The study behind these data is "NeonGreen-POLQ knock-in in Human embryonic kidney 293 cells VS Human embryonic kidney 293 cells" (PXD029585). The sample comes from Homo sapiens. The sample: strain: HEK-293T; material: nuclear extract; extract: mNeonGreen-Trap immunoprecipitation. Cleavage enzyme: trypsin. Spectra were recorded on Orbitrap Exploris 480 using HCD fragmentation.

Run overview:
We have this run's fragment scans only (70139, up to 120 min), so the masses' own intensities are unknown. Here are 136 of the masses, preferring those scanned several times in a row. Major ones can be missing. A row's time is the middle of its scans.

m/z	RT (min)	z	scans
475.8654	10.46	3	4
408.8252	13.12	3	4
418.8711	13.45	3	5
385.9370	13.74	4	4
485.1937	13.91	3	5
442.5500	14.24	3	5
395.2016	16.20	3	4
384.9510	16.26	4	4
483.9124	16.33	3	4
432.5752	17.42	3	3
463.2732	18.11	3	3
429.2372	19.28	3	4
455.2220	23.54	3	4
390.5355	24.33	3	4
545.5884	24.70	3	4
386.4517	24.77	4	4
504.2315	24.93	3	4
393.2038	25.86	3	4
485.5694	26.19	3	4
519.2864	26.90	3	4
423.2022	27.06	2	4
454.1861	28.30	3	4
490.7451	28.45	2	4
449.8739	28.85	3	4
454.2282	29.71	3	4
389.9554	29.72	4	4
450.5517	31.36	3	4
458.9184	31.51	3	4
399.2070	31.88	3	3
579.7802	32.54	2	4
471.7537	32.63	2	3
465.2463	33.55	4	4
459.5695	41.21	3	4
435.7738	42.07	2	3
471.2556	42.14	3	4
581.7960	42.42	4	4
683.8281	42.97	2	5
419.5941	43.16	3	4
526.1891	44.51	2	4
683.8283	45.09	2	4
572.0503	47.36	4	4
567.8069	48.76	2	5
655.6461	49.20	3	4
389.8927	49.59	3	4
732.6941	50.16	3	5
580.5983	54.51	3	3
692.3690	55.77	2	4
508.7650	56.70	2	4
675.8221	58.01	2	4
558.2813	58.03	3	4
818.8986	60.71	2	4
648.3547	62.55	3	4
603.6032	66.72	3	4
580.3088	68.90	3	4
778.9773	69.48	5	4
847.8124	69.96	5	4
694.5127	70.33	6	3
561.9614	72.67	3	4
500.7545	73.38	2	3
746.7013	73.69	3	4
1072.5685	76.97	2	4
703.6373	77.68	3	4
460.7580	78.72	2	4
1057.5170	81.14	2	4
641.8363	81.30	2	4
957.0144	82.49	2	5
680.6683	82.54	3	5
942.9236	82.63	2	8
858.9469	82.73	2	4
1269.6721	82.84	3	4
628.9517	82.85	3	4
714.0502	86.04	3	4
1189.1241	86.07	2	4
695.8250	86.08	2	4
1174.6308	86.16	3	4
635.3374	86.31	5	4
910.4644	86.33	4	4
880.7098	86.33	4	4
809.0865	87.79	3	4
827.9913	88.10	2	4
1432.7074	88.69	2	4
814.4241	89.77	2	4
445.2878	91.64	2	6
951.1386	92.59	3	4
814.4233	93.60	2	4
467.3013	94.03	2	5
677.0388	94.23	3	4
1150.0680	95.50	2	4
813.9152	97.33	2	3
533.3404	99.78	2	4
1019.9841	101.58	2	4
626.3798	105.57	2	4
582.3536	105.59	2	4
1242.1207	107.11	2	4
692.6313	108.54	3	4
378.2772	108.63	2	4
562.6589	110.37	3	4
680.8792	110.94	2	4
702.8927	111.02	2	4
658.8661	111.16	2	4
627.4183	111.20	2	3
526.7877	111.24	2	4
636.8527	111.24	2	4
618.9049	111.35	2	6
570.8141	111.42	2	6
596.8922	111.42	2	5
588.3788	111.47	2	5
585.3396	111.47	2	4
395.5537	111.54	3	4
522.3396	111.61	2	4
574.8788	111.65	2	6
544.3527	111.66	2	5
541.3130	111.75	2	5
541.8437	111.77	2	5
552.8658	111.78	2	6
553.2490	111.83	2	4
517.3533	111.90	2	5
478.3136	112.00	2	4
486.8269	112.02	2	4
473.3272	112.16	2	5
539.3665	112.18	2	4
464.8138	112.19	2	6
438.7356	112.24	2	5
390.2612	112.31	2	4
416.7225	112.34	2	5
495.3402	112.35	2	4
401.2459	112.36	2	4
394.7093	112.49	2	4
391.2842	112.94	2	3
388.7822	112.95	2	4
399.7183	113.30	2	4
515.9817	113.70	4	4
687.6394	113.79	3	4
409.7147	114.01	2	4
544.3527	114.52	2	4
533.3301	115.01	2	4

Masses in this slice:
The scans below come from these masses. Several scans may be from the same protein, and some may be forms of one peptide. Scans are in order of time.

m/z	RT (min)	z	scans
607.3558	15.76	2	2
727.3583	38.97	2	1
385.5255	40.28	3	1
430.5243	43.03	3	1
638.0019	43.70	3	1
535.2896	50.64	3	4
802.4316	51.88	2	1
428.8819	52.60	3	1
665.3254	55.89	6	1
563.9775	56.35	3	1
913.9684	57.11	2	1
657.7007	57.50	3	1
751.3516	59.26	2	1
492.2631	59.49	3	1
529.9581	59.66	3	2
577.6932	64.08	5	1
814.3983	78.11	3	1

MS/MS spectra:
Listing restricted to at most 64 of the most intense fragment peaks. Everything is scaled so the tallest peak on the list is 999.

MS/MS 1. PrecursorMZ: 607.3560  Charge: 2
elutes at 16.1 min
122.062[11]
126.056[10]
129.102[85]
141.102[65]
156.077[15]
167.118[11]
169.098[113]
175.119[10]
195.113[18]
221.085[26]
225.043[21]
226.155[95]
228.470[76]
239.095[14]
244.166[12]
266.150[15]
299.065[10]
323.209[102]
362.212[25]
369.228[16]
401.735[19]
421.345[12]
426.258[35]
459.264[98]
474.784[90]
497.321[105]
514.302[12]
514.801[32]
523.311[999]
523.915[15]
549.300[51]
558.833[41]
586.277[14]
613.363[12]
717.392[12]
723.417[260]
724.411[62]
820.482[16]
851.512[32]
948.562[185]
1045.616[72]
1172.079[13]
Ion assignments:
- 244.17: y2 +PK
- 497.32: y4 +PR
- 723.42: y6 +PE
- 362.21: y6^2+
- 851.51: y7 +K
- 426.26: y7^2+
- 948.56: y8 +P
- 474.78: y8^2+
- 1045.62: y9 +P
- 523.31: y9^2+
- 558.83: y10^2+ +A
- 169.10: b2 +PA
- 266.15: b3 +P
- 717.39: b7
- 129.10: y1-H2O
- 226.16: y2-H2O
- 514.30: y9-H2O^2+
- 514.80: y9-NH3^2+
- 141.10: a2
- 167.12: int(PP-CO)
- 195.11: int(PP)
- 323.21: int(PPK)
- 549.30: int(PPKPE)
Interpretation: PAPPKPEPRPK
Probability: 85%

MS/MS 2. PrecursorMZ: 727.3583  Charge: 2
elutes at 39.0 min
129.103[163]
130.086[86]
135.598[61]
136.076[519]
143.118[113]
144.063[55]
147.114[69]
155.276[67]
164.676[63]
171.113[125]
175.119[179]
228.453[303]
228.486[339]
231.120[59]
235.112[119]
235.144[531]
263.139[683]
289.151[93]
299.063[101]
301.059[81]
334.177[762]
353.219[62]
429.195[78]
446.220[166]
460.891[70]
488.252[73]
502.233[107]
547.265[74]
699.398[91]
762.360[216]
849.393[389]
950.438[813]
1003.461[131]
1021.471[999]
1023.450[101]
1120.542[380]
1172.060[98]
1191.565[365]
Ion assignments:
- 175.12: y1 +R
- 446.22: y4 +PCA
- 547.27: y5 +T
- 762.36: y7 +TN
- 849.39: y8 +S
- 950.44: y9 +T
- 1021.47: y10 +A
- 1120.54: y11 +V
- 263.14: b2 +VY
- 334.18: b3 +A
- 429.20: y4-NH3
- 1003.46: y10-H2O
- 502.23: y10-H2O^2+
- 235.14: a2
- 143.12: int(AV-CO)
- 171.11: int(AV)
- 136.08: imm Y
Interpretation: VYAVATSTNTPCAR
Probability: 99%
Source protein: Cleavage and polyadenylation specificity factor subunit 1 (CPSF1, Q10570)

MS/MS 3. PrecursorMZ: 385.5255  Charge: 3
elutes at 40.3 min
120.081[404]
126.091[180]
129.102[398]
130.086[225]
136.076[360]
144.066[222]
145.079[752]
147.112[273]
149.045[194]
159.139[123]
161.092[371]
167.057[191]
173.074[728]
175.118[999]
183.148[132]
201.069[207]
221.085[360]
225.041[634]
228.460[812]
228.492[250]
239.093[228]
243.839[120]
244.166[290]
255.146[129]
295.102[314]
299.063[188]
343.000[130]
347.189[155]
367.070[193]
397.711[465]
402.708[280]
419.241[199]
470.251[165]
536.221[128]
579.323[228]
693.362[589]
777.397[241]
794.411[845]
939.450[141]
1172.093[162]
Ion assignments: no ion series assigned
Interpretation: unknown

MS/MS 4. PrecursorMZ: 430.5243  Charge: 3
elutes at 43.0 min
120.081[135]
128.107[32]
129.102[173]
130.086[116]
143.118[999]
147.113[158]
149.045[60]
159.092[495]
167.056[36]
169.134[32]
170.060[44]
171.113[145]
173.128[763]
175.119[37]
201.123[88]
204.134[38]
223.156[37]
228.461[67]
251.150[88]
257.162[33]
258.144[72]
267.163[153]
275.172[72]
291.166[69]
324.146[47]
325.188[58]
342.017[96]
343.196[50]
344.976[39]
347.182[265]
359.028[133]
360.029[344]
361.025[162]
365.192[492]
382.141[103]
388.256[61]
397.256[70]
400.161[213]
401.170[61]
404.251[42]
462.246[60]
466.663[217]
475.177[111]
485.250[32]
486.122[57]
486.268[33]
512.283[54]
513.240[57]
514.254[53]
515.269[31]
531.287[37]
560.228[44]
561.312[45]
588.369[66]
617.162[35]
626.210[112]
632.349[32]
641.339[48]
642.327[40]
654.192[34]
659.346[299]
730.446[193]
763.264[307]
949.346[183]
Ion assignments:
- 147.11: y1 +K
- 626.21: y6
- 763.26: y7 +H
- 382.14: y7^2+
- 949.35: y8 +W
- 475.18: y8^2+
- 560.23: y10^2+ +GI
- 171.11: b2 +AV
- 129.10: y1-H2O
- 130.09: y1-NH3
- 466.66: y8-NH3^2+
- 143.12: a2
- 159.09: imm W
Interpretation: AVGIWHCGS[Dehydrated]CM[Oxidation]K
Probability: 35%
Source protein: Large ribosomal subunit protein eL43 (RPL37A, P61513), if the peptide is right

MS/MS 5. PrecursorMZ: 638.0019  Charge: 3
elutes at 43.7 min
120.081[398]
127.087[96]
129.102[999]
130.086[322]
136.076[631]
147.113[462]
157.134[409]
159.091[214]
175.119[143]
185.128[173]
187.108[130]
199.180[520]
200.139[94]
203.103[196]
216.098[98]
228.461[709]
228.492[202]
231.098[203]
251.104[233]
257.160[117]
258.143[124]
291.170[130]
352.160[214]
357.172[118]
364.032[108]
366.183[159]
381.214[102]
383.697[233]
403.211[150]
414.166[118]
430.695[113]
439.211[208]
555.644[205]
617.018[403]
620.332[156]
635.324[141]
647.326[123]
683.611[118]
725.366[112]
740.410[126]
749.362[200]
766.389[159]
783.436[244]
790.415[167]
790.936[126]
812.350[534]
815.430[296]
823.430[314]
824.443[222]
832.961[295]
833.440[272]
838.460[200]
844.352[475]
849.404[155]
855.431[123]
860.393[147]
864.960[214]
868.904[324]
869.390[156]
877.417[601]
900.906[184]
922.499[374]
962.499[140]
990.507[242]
Ion assignments:
- 147.11: y1 +K
- 823.43: y6
- 922.50: y7 +V
- 790.94: y12^2+
- 231.10: b2 +TE
- 635.32: b5 +TRF
- 749.36: b6 +N
- 877.42: b7 +Q
- 439.21: b7^2+
- 990.51: b8 +L
- 129.10: y1-H2O
- 130.09: y1-NH3
- 257.16: y2-H2O
- 258.14: y2-NH3
- 403.21: y6-H2O^2+
- 366.18: b6-H2O^2+
- 860.39: b7-NH3
- 430.70: b7-NH3^2+
- 203.10: a2
- 120.08: imm F
- 136.08: imm Y
Interpretation: TETRFNQLVEQYKQK
Probability: 99%
Source protein: RNA-binding protein 28 (RBM28, Q9NW13)

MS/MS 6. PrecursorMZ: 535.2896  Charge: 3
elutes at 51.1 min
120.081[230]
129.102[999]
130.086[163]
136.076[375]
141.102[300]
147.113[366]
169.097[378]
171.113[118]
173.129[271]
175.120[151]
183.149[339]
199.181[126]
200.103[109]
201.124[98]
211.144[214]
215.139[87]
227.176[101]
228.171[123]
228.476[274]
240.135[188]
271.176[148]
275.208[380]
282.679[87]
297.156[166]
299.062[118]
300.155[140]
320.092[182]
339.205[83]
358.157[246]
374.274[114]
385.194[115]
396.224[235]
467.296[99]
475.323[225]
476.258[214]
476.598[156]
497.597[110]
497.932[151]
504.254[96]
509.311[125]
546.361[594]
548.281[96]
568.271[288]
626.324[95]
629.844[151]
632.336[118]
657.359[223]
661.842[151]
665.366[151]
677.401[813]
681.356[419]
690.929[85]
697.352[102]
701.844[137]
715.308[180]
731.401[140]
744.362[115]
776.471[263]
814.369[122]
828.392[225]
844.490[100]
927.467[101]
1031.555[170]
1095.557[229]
Ion assignments:
- 147.11: y1 +K
- 275.21: y2 +K
- 374.27: y3 +V
- 475.32: y4 +T
- 546.36: y5 +A
- 677.40: y6 +M
- 339.21: y6^2+
- 776.47: y7 +V
- 1095.56: y10 +GDM[Oxidation]
- 548.28: y10^2+
- 626.32: y12^2+ +GV
- 661.84: y13^2+ +A
- 497.60: y15^3+ +PA
- 211.14: b2 +LP
- 509.31: b6
- 681.36: b8 +GD
- 828.39: b9 +M[Oxidation]
- 927.47: b10 +V
- 129.10: y1-H2O
- 130.09: y1-NH3
- 1031.56: y10-CH4SO
- 629.84: y13-CH4SO^2+
- 183.15: a2
- 200.10: int(AAG)
- 240.14: int(PAA)
- 297.16: int(PAAG)
- 320.09: int(GDM[Oxidation])
- 396.22: int(PAAGV)
- 497.93: y15^3+ 13C
Interpretation: LPAAGVGDM[Oxidation]VMATVKK
Probability: 99%
Source protein: Large ribosomal subunit protein uL14 (RPL23, P62829)

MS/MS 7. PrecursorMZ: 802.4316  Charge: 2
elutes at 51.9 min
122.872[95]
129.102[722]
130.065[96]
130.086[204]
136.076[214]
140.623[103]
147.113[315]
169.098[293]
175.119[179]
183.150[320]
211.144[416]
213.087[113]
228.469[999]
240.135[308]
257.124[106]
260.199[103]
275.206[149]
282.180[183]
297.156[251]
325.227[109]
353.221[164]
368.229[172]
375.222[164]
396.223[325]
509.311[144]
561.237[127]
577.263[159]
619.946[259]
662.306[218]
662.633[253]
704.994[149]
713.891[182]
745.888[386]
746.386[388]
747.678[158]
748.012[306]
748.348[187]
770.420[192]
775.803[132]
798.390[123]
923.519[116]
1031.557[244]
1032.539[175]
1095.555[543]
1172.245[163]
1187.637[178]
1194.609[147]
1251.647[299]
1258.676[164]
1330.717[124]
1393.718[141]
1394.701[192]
The same neutral mass as scan 6, at another charge. A modification may sit on another residue here, which would move the fragments between the two sites. Shared peaks include scan 6's b2, b6, y1, y2 and y10.
Ion assignments:
- 147.11: y1 +K
- 275.21: y2 +K
- 923.52: y8
- 1095.56: y10 +GD
- 1194.61: y11 +V
- 1251.65: y12 +G
- 1393.72: y14 +AA
- 745.89: y15^2+ +P
- 211.14: b2 +LP
- 282.18: b3 +A
- 353.22: b4 +A
- 509.31: b6 +GV
- 129.10: y1-H2O
- 130.09: y1-NH3
- 1031.56: y10-CH4SO
- 1258.68: y13-CH4SO
- 713.89: y15-CH4SO^2+
- 183.15: a2
- 240.14: int(PAA)
- 297.16: int(PAAG)
- 396.22: int(PAAGV)
- 746.39: y15^2+ 13C
Interpretation: LPAAGVGDMVM[Oxidation]ATVKK
Probability: 60%
Alternative assignments: LPAAGVGDM[Oxidation]VMATVKK 40%
Source protein: Large ribosomal subunit protein uL14 (RPL23, P62829)

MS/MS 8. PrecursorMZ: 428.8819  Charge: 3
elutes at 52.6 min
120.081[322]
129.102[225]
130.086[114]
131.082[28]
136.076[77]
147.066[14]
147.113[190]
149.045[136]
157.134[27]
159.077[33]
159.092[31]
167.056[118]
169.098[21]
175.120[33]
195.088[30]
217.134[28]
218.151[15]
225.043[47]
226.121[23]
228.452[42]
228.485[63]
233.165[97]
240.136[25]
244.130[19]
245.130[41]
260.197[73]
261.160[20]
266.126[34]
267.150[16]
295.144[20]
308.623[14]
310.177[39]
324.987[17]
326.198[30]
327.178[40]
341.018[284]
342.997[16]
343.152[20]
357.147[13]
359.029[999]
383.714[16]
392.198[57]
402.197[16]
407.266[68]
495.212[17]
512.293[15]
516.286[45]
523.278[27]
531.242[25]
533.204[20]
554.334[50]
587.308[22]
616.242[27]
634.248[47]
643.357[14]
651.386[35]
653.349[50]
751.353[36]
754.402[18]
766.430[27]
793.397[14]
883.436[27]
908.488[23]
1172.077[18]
Ion assignments:
- 147.11: y1 +K
- 260.20: y2 +I
- 407.27: y3 +F
- 554.33: y4 +F
- 651.39: y5 +P
- 326.20: y5^2+
- 754.40: y6 +C
- 883.44: y7 +E
- 159.08: b2 +TG
- 402.20: b4 +DK
- 531.24: b5 +E
- 266.13: b5^2+
- 634.25: b6 +C
- 129.10: y1-H2O
- 130.09: y1-NH3
- 616.24: b6-H2O
- 308.62: b6-H2O^2+
- 357.15: b7-H2O^2+
- 131.08: a2
- 392.20: int(PFF)
- 120.08: imm F
Interpretation: TGDKECPFFIK
Probability: 99%
Source protein: Retinitis pigmentosa 9 protein (RP9, Q8TA86)

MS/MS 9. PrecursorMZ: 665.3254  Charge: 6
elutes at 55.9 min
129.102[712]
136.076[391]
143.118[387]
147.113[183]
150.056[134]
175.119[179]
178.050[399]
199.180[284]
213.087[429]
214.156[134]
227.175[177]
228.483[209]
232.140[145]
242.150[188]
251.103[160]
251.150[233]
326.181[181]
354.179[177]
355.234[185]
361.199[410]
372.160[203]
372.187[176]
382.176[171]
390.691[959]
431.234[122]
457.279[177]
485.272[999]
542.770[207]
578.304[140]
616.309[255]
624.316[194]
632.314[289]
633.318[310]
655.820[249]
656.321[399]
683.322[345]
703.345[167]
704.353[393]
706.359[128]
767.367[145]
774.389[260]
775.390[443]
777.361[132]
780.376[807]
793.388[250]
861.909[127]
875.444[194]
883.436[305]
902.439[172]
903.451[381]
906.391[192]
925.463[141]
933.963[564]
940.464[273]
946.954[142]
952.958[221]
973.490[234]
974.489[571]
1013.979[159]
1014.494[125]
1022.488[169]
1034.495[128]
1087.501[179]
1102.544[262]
Ion assignments:
- 175.12: y1 +R
- 683.32: y6
- 780.38: y7 +P
- 390.69: y7^2+
- 251.15: b2 +HL
- 777.36: b6
- 906.39: b7 +E
- 1034.50: b8 +K
- 382.18: y7-NH3^2+
- 136.08: imm Y
Interpretation: HLESFYEKPPPGLIKEDETKPEDCIPDVPGNEHAR
Probability: 60%
Source protein: Retinitis pigmentosa 9 protein (RP9, Q8TA86), if the peptide is right

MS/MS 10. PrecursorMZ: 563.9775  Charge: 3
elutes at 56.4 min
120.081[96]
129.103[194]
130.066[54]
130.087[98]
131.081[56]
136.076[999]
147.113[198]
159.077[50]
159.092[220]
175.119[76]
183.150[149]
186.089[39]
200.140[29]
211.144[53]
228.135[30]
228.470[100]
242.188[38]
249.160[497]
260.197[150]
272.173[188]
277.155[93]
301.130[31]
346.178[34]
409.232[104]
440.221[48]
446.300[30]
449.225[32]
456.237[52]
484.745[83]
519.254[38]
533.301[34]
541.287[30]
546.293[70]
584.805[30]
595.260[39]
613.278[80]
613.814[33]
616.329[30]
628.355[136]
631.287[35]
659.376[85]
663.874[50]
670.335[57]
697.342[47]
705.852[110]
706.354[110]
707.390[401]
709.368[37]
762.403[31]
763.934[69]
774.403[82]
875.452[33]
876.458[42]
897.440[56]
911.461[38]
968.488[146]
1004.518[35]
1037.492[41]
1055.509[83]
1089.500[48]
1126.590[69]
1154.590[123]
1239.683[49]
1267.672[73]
Ion assignments:
- 147.11: y1 +K
- 260.20: y2 +L
- 446.30: y4 +SV
- 628.36: y11^2+
- 663.87: y12^2+ +A
- 707.39: y13^2+ +S
- 763.93: y14^2+ +L
- 277.16: b2 +YL
- 129.10: y1-H2O
- 130.09: y1-NH3
- 242.19: y2-H2O
- 346.18: b3-H2O
- 613.81: b11-H2O^2+
- 249.16: a2
- 131.08: int(SA-CO)
- 159.08: int(SA)
- 136.08: imm Y
Interpretation: YLSAPERDQLASVLK
Probability: 99%
Source protein: Homeobox protein Nkx-2.5 (NKX2-5, P52952)

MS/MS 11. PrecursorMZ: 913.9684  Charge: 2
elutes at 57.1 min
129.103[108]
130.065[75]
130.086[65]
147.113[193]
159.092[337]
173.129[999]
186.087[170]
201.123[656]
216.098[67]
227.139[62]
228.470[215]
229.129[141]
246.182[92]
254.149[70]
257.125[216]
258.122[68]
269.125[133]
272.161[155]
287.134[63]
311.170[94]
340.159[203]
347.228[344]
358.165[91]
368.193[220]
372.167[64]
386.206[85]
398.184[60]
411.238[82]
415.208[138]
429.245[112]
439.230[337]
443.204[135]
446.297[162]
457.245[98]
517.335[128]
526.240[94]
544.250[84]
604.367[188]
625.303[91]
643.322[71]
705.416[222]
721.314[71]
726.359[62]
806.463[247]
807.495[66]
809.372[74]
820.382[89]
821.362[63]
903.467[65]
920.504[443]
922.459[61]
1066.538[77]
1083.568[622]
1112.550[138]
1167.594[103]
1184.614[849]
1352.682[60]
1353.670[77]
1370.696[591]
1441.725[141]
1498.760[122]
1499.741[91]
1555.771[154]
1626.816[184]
Ion assignments:
- 147.11: y1 +K
- 246.18: y2 +V
- 347.23: y3 +T
- 446.30: y4 +V
- 517.34: y5 +A
- 604.37: y6 +S
- 705.42: y7 +T
- 806.46: y8 +T
- 920.50: y9 +N
- 1083.57: y10 +Y
- 1184.61: y11 +T
- 1370.70: y12 +W
- 1441.73: y13 +A
- 1498.76: y14 +G
- 1555.77: y15 +G
- 1626.82: y16 +A
- 201.12: b2 +TV
- 272.16: b3 +A
- 386.21: b5 +GG
- 457.25: b6 +A
- 643.32: b7 +W
- 129.10: y1-H2O
- 130.09: y1-NH3
- 1066.54: y10-NH3
- 1167.59: y11-NH3
- 1352.68: y12-H2O
- 1353.67: y12-NH3
- 254.15: b3-H2O
- 311.17: b4-H2O
- 368.19: b5-H2O
- 439.23: b6-H2O
- 625.30: b7-H2O
- 726.36: b8-H2O
- 173.13: a2
- 429.25: a6
- 186.09: int(AGG)
- 216.10: int(NT)
- 257.13: int(AGGA)
- 258.12: int(AW)
- 372.17: int(GGAW)
- 159.09: imm W
Interpretation: TVAGGAWTYNTTSAVTVK
Probability: 99%
Source protein: Large ribosomal subunit protein eL43 (RPL37A, P61513)

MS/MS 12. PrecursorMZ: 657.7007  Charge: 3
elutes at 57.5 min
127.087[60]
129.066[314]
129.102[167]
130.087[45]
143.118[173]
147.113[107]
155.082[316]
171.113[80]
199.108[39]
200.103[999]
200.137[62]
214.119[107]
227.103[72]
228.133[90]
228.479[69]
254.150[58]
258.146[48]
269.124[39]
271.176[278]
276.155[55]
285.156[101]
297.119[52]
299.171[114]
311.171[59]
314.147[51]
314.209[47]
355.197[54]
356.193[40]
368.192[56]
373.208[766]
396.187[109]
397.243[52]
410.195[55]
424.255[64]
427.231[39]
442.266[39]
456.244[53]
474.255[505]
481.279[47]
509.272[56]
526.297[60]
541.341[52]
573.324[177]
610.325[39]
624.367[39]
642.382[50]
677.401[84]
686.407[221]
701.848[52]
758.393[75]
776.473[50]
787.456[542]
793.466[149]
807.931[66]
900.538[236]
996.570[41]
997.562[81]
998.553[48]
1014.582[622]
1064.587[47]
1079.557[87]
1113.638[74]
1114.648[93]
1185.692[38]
Relative to scan 6, the neutral mass is about 367.23 Da heavier. The peaks in common include that scan's y1, y6 and y7.
Ion assignments:
- 147.11: y1 +K
- 677.40: y6
- 776.47: y7 +V
- 1079.56: y10 +GDM
- 228.13: b2 +LN
- 793.47: b8
- 397.24: b8^2+
- 1064.59: b11 +VGD
- 129.10: y1-H2O
- 130.09: y1-NH3
- 200.14: a2
Interpretation: LNRLPAAGVGDMVMATVKK
Probability: 90%
Source protein: Large ribosomal subunit protein uL14 (RPL23, P62829)
Looks chimeric with: GAAVNLTLVTPEK/2 at m/z 656.88, with b2 129.07, b3 200.10, y2 276.16, b4 299.17, y3 373.21, y4 474.26, b6 526.30, y5 573.32, y6 686.41, y7 787.46, y8 900.54, y9 1014.58

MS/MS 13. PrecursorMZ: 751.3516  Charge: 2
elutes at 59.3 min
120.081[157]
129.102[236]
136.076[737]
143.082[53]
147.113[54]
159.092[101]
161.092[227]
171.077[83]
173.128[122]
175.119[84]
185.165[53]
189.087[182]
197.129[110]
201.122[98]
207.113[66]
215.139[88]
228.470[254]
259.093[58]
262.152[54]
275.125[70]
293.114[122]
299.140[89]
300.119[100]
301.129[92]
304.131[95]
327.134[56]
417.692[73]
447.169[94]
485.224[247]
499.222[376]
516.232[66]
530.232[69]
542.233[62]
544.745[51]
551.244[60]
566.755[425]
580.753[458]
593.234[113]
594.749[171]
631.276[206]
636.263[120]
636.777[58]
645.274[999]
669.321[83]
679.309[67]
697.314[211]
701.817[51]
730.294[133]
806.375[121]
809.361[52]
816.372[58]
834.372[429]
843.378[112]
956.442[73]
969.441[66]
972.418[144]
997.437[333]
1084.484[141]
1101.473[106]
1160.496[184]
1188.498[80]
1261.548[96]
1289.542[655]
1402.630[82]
Ion assignments:
- 175.12: y1 +R
- 262.15: y2 +S
- 956.44: y8
- 1084.48: y10 +GA
- 201.12: b2 +SL
- 304.13: b3 +C
- 173.13: a2
- 136.08: imm Y
Interpretation: SLCIGATYDVTDSR picked at isotope +1
Probability: 30%
Source protein: Pescadillo homolog (PES1, O00541), if the peptide is right

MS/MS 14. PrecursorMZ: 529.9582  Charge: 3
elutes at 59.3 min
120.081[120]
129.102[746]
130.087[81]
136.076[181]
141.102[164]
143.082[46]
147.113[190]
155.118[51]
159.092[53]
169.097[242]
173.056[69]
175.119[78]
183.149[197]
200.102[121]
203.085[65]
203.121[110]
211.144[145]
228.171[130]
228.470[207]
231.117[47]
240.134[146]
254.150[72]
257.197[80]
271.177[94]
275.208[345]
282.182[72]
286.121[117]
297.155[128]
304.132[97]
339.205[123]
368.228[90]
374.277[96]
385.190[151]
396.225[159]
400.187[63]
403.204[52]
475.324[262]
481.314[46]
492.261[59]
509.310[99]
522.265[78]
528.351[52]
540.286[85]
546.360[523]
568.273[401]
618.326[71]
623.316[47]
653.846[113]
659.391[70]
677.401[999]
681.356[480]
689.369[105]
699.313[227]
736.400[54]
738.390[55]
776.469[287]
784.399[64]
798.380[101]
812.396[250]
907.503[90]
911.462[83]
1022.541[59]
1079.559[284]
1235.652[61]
Relative to scan 6, this peptide measures about 15.99 Da lighter. Recurring here: that scan's y1, y2, y3, y4, y5, y6, y6^2+ and y7. Shifted by that mass, divided by the ion's charge: that scan's b9 to 812.40, b10 to 911.46, y10 to 1079.56, y10^2+ to 540.29, y12^2+ to 618.33.
Ion assignments:
- 147.11: y1 +K
- 275.21: y2 +K
- 374.28: y3 +V
- 475.32: y4 +T
- 546.36: y5 +A
- 677.40: y6 +M
- 339.21: y6^2+
- 776.47: y7 +V
- 907.50: y8 +M
- 1022.54: y9 +D
- 1079.56: y10 +G
- 540.29: y10^2+
- 1235.65: y12 +GV
- 618.33: y12^2+
- 653.85: y13^2+ +A
- 689.37: y14^2+ +A
- 492.26: y15^3+ +P
- 211.14: b2 +LP
- 282.18: b3 +A
- 509.31: b6 +AGV
- 681.36: b8 +GD
- 812.40: b9 +M
- 911.46: b10 +V
- 129.10: y1-H2O
- 130.09: y1-NH3
- 257.20: y2-H2O
- 528.35: y5-H2O
- 659.39: y6-H2O
- 183.15: a2
- 481.31: a6
- 784.40: a9
- 141.10: int(PA-CO)
- 143.08: int(AA)
- 169.10: int(PA)
- 173.06: int(GD)
- 200.10: int(AAG)
- 203.09: int(MA)
- 203.12: int(MV-CO)
- 228.17: int(VK)
- 231.12: int(MV)
- 240.13: int(PAA)
- 286.12: int(MAT-H2O)
- 297.16: int(PAAG)
- 304.13: int(MAT)
- 396.23: int(PAAGV)
- 403.20: int(VMAT)
Interpretation: LPAAGVGDMVMATVKK
Probability: 99%
Source protein: Large ribosomal subunit protein uL14 (RPL23, P62829)

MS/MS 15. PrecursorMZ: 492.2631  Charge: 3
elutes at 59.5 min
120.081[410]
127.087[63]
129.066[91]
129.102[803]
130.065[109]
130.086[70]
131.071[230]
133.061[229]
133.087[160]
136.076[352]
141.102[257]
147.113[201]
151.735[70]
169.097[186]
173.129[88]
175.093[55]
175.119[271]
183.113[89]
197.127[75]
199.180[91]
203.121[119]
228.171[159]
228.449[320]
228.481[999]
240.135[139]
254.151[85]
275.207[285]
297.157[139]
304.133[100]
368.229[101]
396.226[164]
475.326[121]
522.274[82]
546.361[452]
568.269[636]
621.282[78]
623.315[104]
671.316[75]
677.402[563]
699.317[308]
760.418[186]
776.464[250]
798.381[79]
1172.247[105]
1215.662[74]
Relative to scan 14, this peptide measures about 113.09 Da lighter. Shared peaks include scan 14's y1, y2, y4, y5, y6 and y7. Moved by the same mass: scan 14's b3 to 169.10 (b2 here), b6 to 396.23 (b5 here), b8 to 568.27 (b7 here), b9 to 699.32 (b8 here), b10 to 798.38 (b9 here).
Ion assignments:
- 147.11: y1 +K
- 275.21: y2 +K
- 475.33: y4 +TV
- 546.36: y5 +A
- 677.40: y6 +M
- 776.46: y7 +V
- 169.10: b2 +PA
- 240.14: b3 +A
- 297.16: b4 +G
- 396.23: b5 +V
- 568.27: b7 +GD
- 699.32: b8 +M
- 798.38: b9 +V
- 129.10: y1-H2O
- 130.09: y1-NH3
- 141.10: a2
- 368.23: a5
- 671.32: a8
- 129.07: int(AG)
- 228.17: int(VK)
- 304.13: int(MAT)
Interpretation: PAAGVGDMVMATVKK
Probability: 99%
Source protein: Large ribosomal subunit protein uL14 (RPL23, P62829)

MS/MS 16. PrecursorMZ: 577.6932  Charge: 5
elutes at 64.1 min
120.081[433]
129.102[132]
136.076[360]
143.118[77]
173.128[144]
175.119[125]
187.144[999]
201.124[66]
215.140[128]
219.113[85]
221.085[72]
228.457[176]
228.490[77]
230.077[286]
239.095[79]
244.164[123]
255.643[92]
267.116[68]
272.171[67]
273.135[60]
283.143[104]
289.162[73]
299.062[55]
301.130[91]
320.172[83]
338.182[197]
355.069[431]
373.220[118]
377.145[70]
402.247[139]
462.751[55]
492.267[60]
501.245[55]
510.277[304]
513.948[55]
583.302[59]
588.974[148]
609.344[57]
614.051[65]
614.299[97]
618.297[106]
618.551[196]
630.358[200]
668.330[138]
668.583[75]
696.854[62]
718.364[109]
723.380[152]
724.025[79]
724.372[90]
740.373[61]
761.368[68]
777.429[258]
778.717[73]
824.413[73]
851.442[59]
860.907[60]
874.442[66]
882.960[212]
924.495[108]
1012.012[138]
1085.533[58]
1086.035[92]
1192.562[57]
Ion assignments:
- 175.12: y1 +R
- 272.17: y2 +P
- 373.22: y3 +T
- 510.28: y4 +H
- 255.64: y4^2+
- 609.34: y5 +V
- 723.38: y6 +N
- 851.44: y7 +Q
- 882.96: y15^2+
- 588.97: y15^3+
- 1012.01: y17^2+ +EE
- 1085.53: y18^2+ +F
- 724.03: y18^3+
- 215.14: b2 +TL
- 492.27: y4-H2O
- 874.44: y15-NH3^2+
- 187.14: a2
- 173.13: int(LS-CO)
- 201.12: int(LS)
- 273.14: int(HY-CO)
- 301.13: int(HY)
- 320.17: int(SLH-H2O)
- 338.18: int(SLH)
- 501.25: int(SLHY)
- 668.33: int(PELRDG)
- 120.08: imm F
- 136.08: imm Y
- 1086.04: y18^2+ 13C
Interpretation: TLSLHYFEEPELRDGFVQNVHTPR
Probability: 90%
Source protein: Cleavage and polyadenylation specificity factor subunit 1 (CPSF1, Q10570)

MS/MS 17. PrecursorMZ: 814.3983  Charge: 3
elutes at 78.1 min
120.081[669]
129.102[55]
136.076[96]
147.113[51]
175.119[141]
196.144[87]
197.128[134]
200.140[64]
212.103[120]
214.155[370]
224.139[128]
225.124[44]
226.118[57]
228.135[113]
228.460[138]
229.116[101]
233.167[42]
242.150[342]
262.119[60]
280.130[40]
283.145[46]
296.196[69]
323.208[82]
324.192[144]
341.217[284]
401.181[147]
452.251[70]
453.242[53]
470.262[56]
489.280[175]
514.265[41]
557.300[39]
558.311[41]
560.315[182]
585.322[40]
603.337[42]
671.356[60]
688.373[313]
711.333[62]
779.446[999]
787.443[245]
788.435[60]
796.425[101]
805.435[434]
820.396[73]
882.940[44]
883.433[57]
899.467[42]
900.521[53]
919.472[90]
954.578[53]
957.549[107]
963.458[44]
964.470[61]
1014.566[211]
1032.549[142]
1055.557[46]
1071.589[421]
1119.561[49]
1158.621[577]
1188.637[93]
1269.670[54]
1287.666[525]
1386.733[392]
Ion assignments:
- 147.11: y1 +K
- 820.40: y7
- 919.47: y8 +V
- 1032.55: y9 +I
- 1188.64: y11 +GV
- 882.94: y16^2+
- 964.47: y17^2+ +Y
- 401.18: b4
- 514.27: b5 +L
- 129.10: y1-H2O
- 557.30: y10-H2O^2+
- 226.12: a3
- 120.08: imm F
- 136.08: imm Y
Interpretation: D[Dehydrated]GVFLYFEDNAGVIVNNKGEMK
Probability: 35%
Source protein: Large ribosomal subunit protein uL14 (RPL23, P62829), if the peptide is right

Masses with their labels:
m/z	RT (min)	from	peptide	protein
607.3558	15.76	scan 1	PAPPKPEPRPK	-
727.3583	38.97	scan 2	VYAVATSTNTPCAR	CPSF1
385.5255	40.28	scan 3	unlabelled	-
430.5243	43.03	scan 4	AVGIWHCGS[Dehydrated]CM[Oxidation]K (only a guess)	RPL37A, if the peptide is right
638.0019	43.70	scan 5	TETRFNQLVEQYKQK	RBM28
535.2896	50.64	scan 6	LPAAGVGDM[Oxidation]VMATVKK	RPL23
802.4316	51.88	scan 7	LPAAGVGDMVM[Oxidation]ATVKK (site uncertain)	RPL23
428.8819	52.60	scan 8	TGDKECPFFIK	RP9
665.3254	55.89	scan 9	HLESFYEKPPPGLIKEDETKPEDCIPDVPGNEHAR (uncertain)	RP9, if the peptide is right
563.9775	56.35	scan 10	YLSAPERDQLASVLK	NKX2-5
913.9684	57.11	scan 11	TVAGGAWTYNTTSAVTVK	RPL37A
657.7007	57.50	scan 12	LNRLPAAGVGDMVMATVKK	RPL23
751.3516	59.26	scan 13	SLCIGATYDVTDSR picked at isotope +1 (only a guess)	PES1, if the peptide is right
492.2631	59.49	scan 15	PAAGVGDMVMATVKK	RPL23
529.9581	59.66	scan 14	LPAAGVGDMVMATVKK	RPL23
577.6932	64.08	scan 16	TLSLHYFEEPELRDGFVQNVHTPR	CPSF1
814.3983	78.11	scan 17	D[Dehydrated]GVFLYFEDNAGVIVNNKGEMK (only a guess)	RPL23, if the peptide is right

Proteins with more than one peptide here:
- Scans 2 and 16: 2 peptides of Cleavage and polyadenylation specificity factor subunit 1 (CPSF1, Q10570). These scans cover residues 117-140 and 1033-1046 of its 1443 residues.
- Scans 6, 7, 12, 14 and 15: 3 peptides of Large ribosomal subunit protein uL14 (RPL23, P62829). These scans cover residues 49-67 of its 140 residues. Scan 17 may belong here too.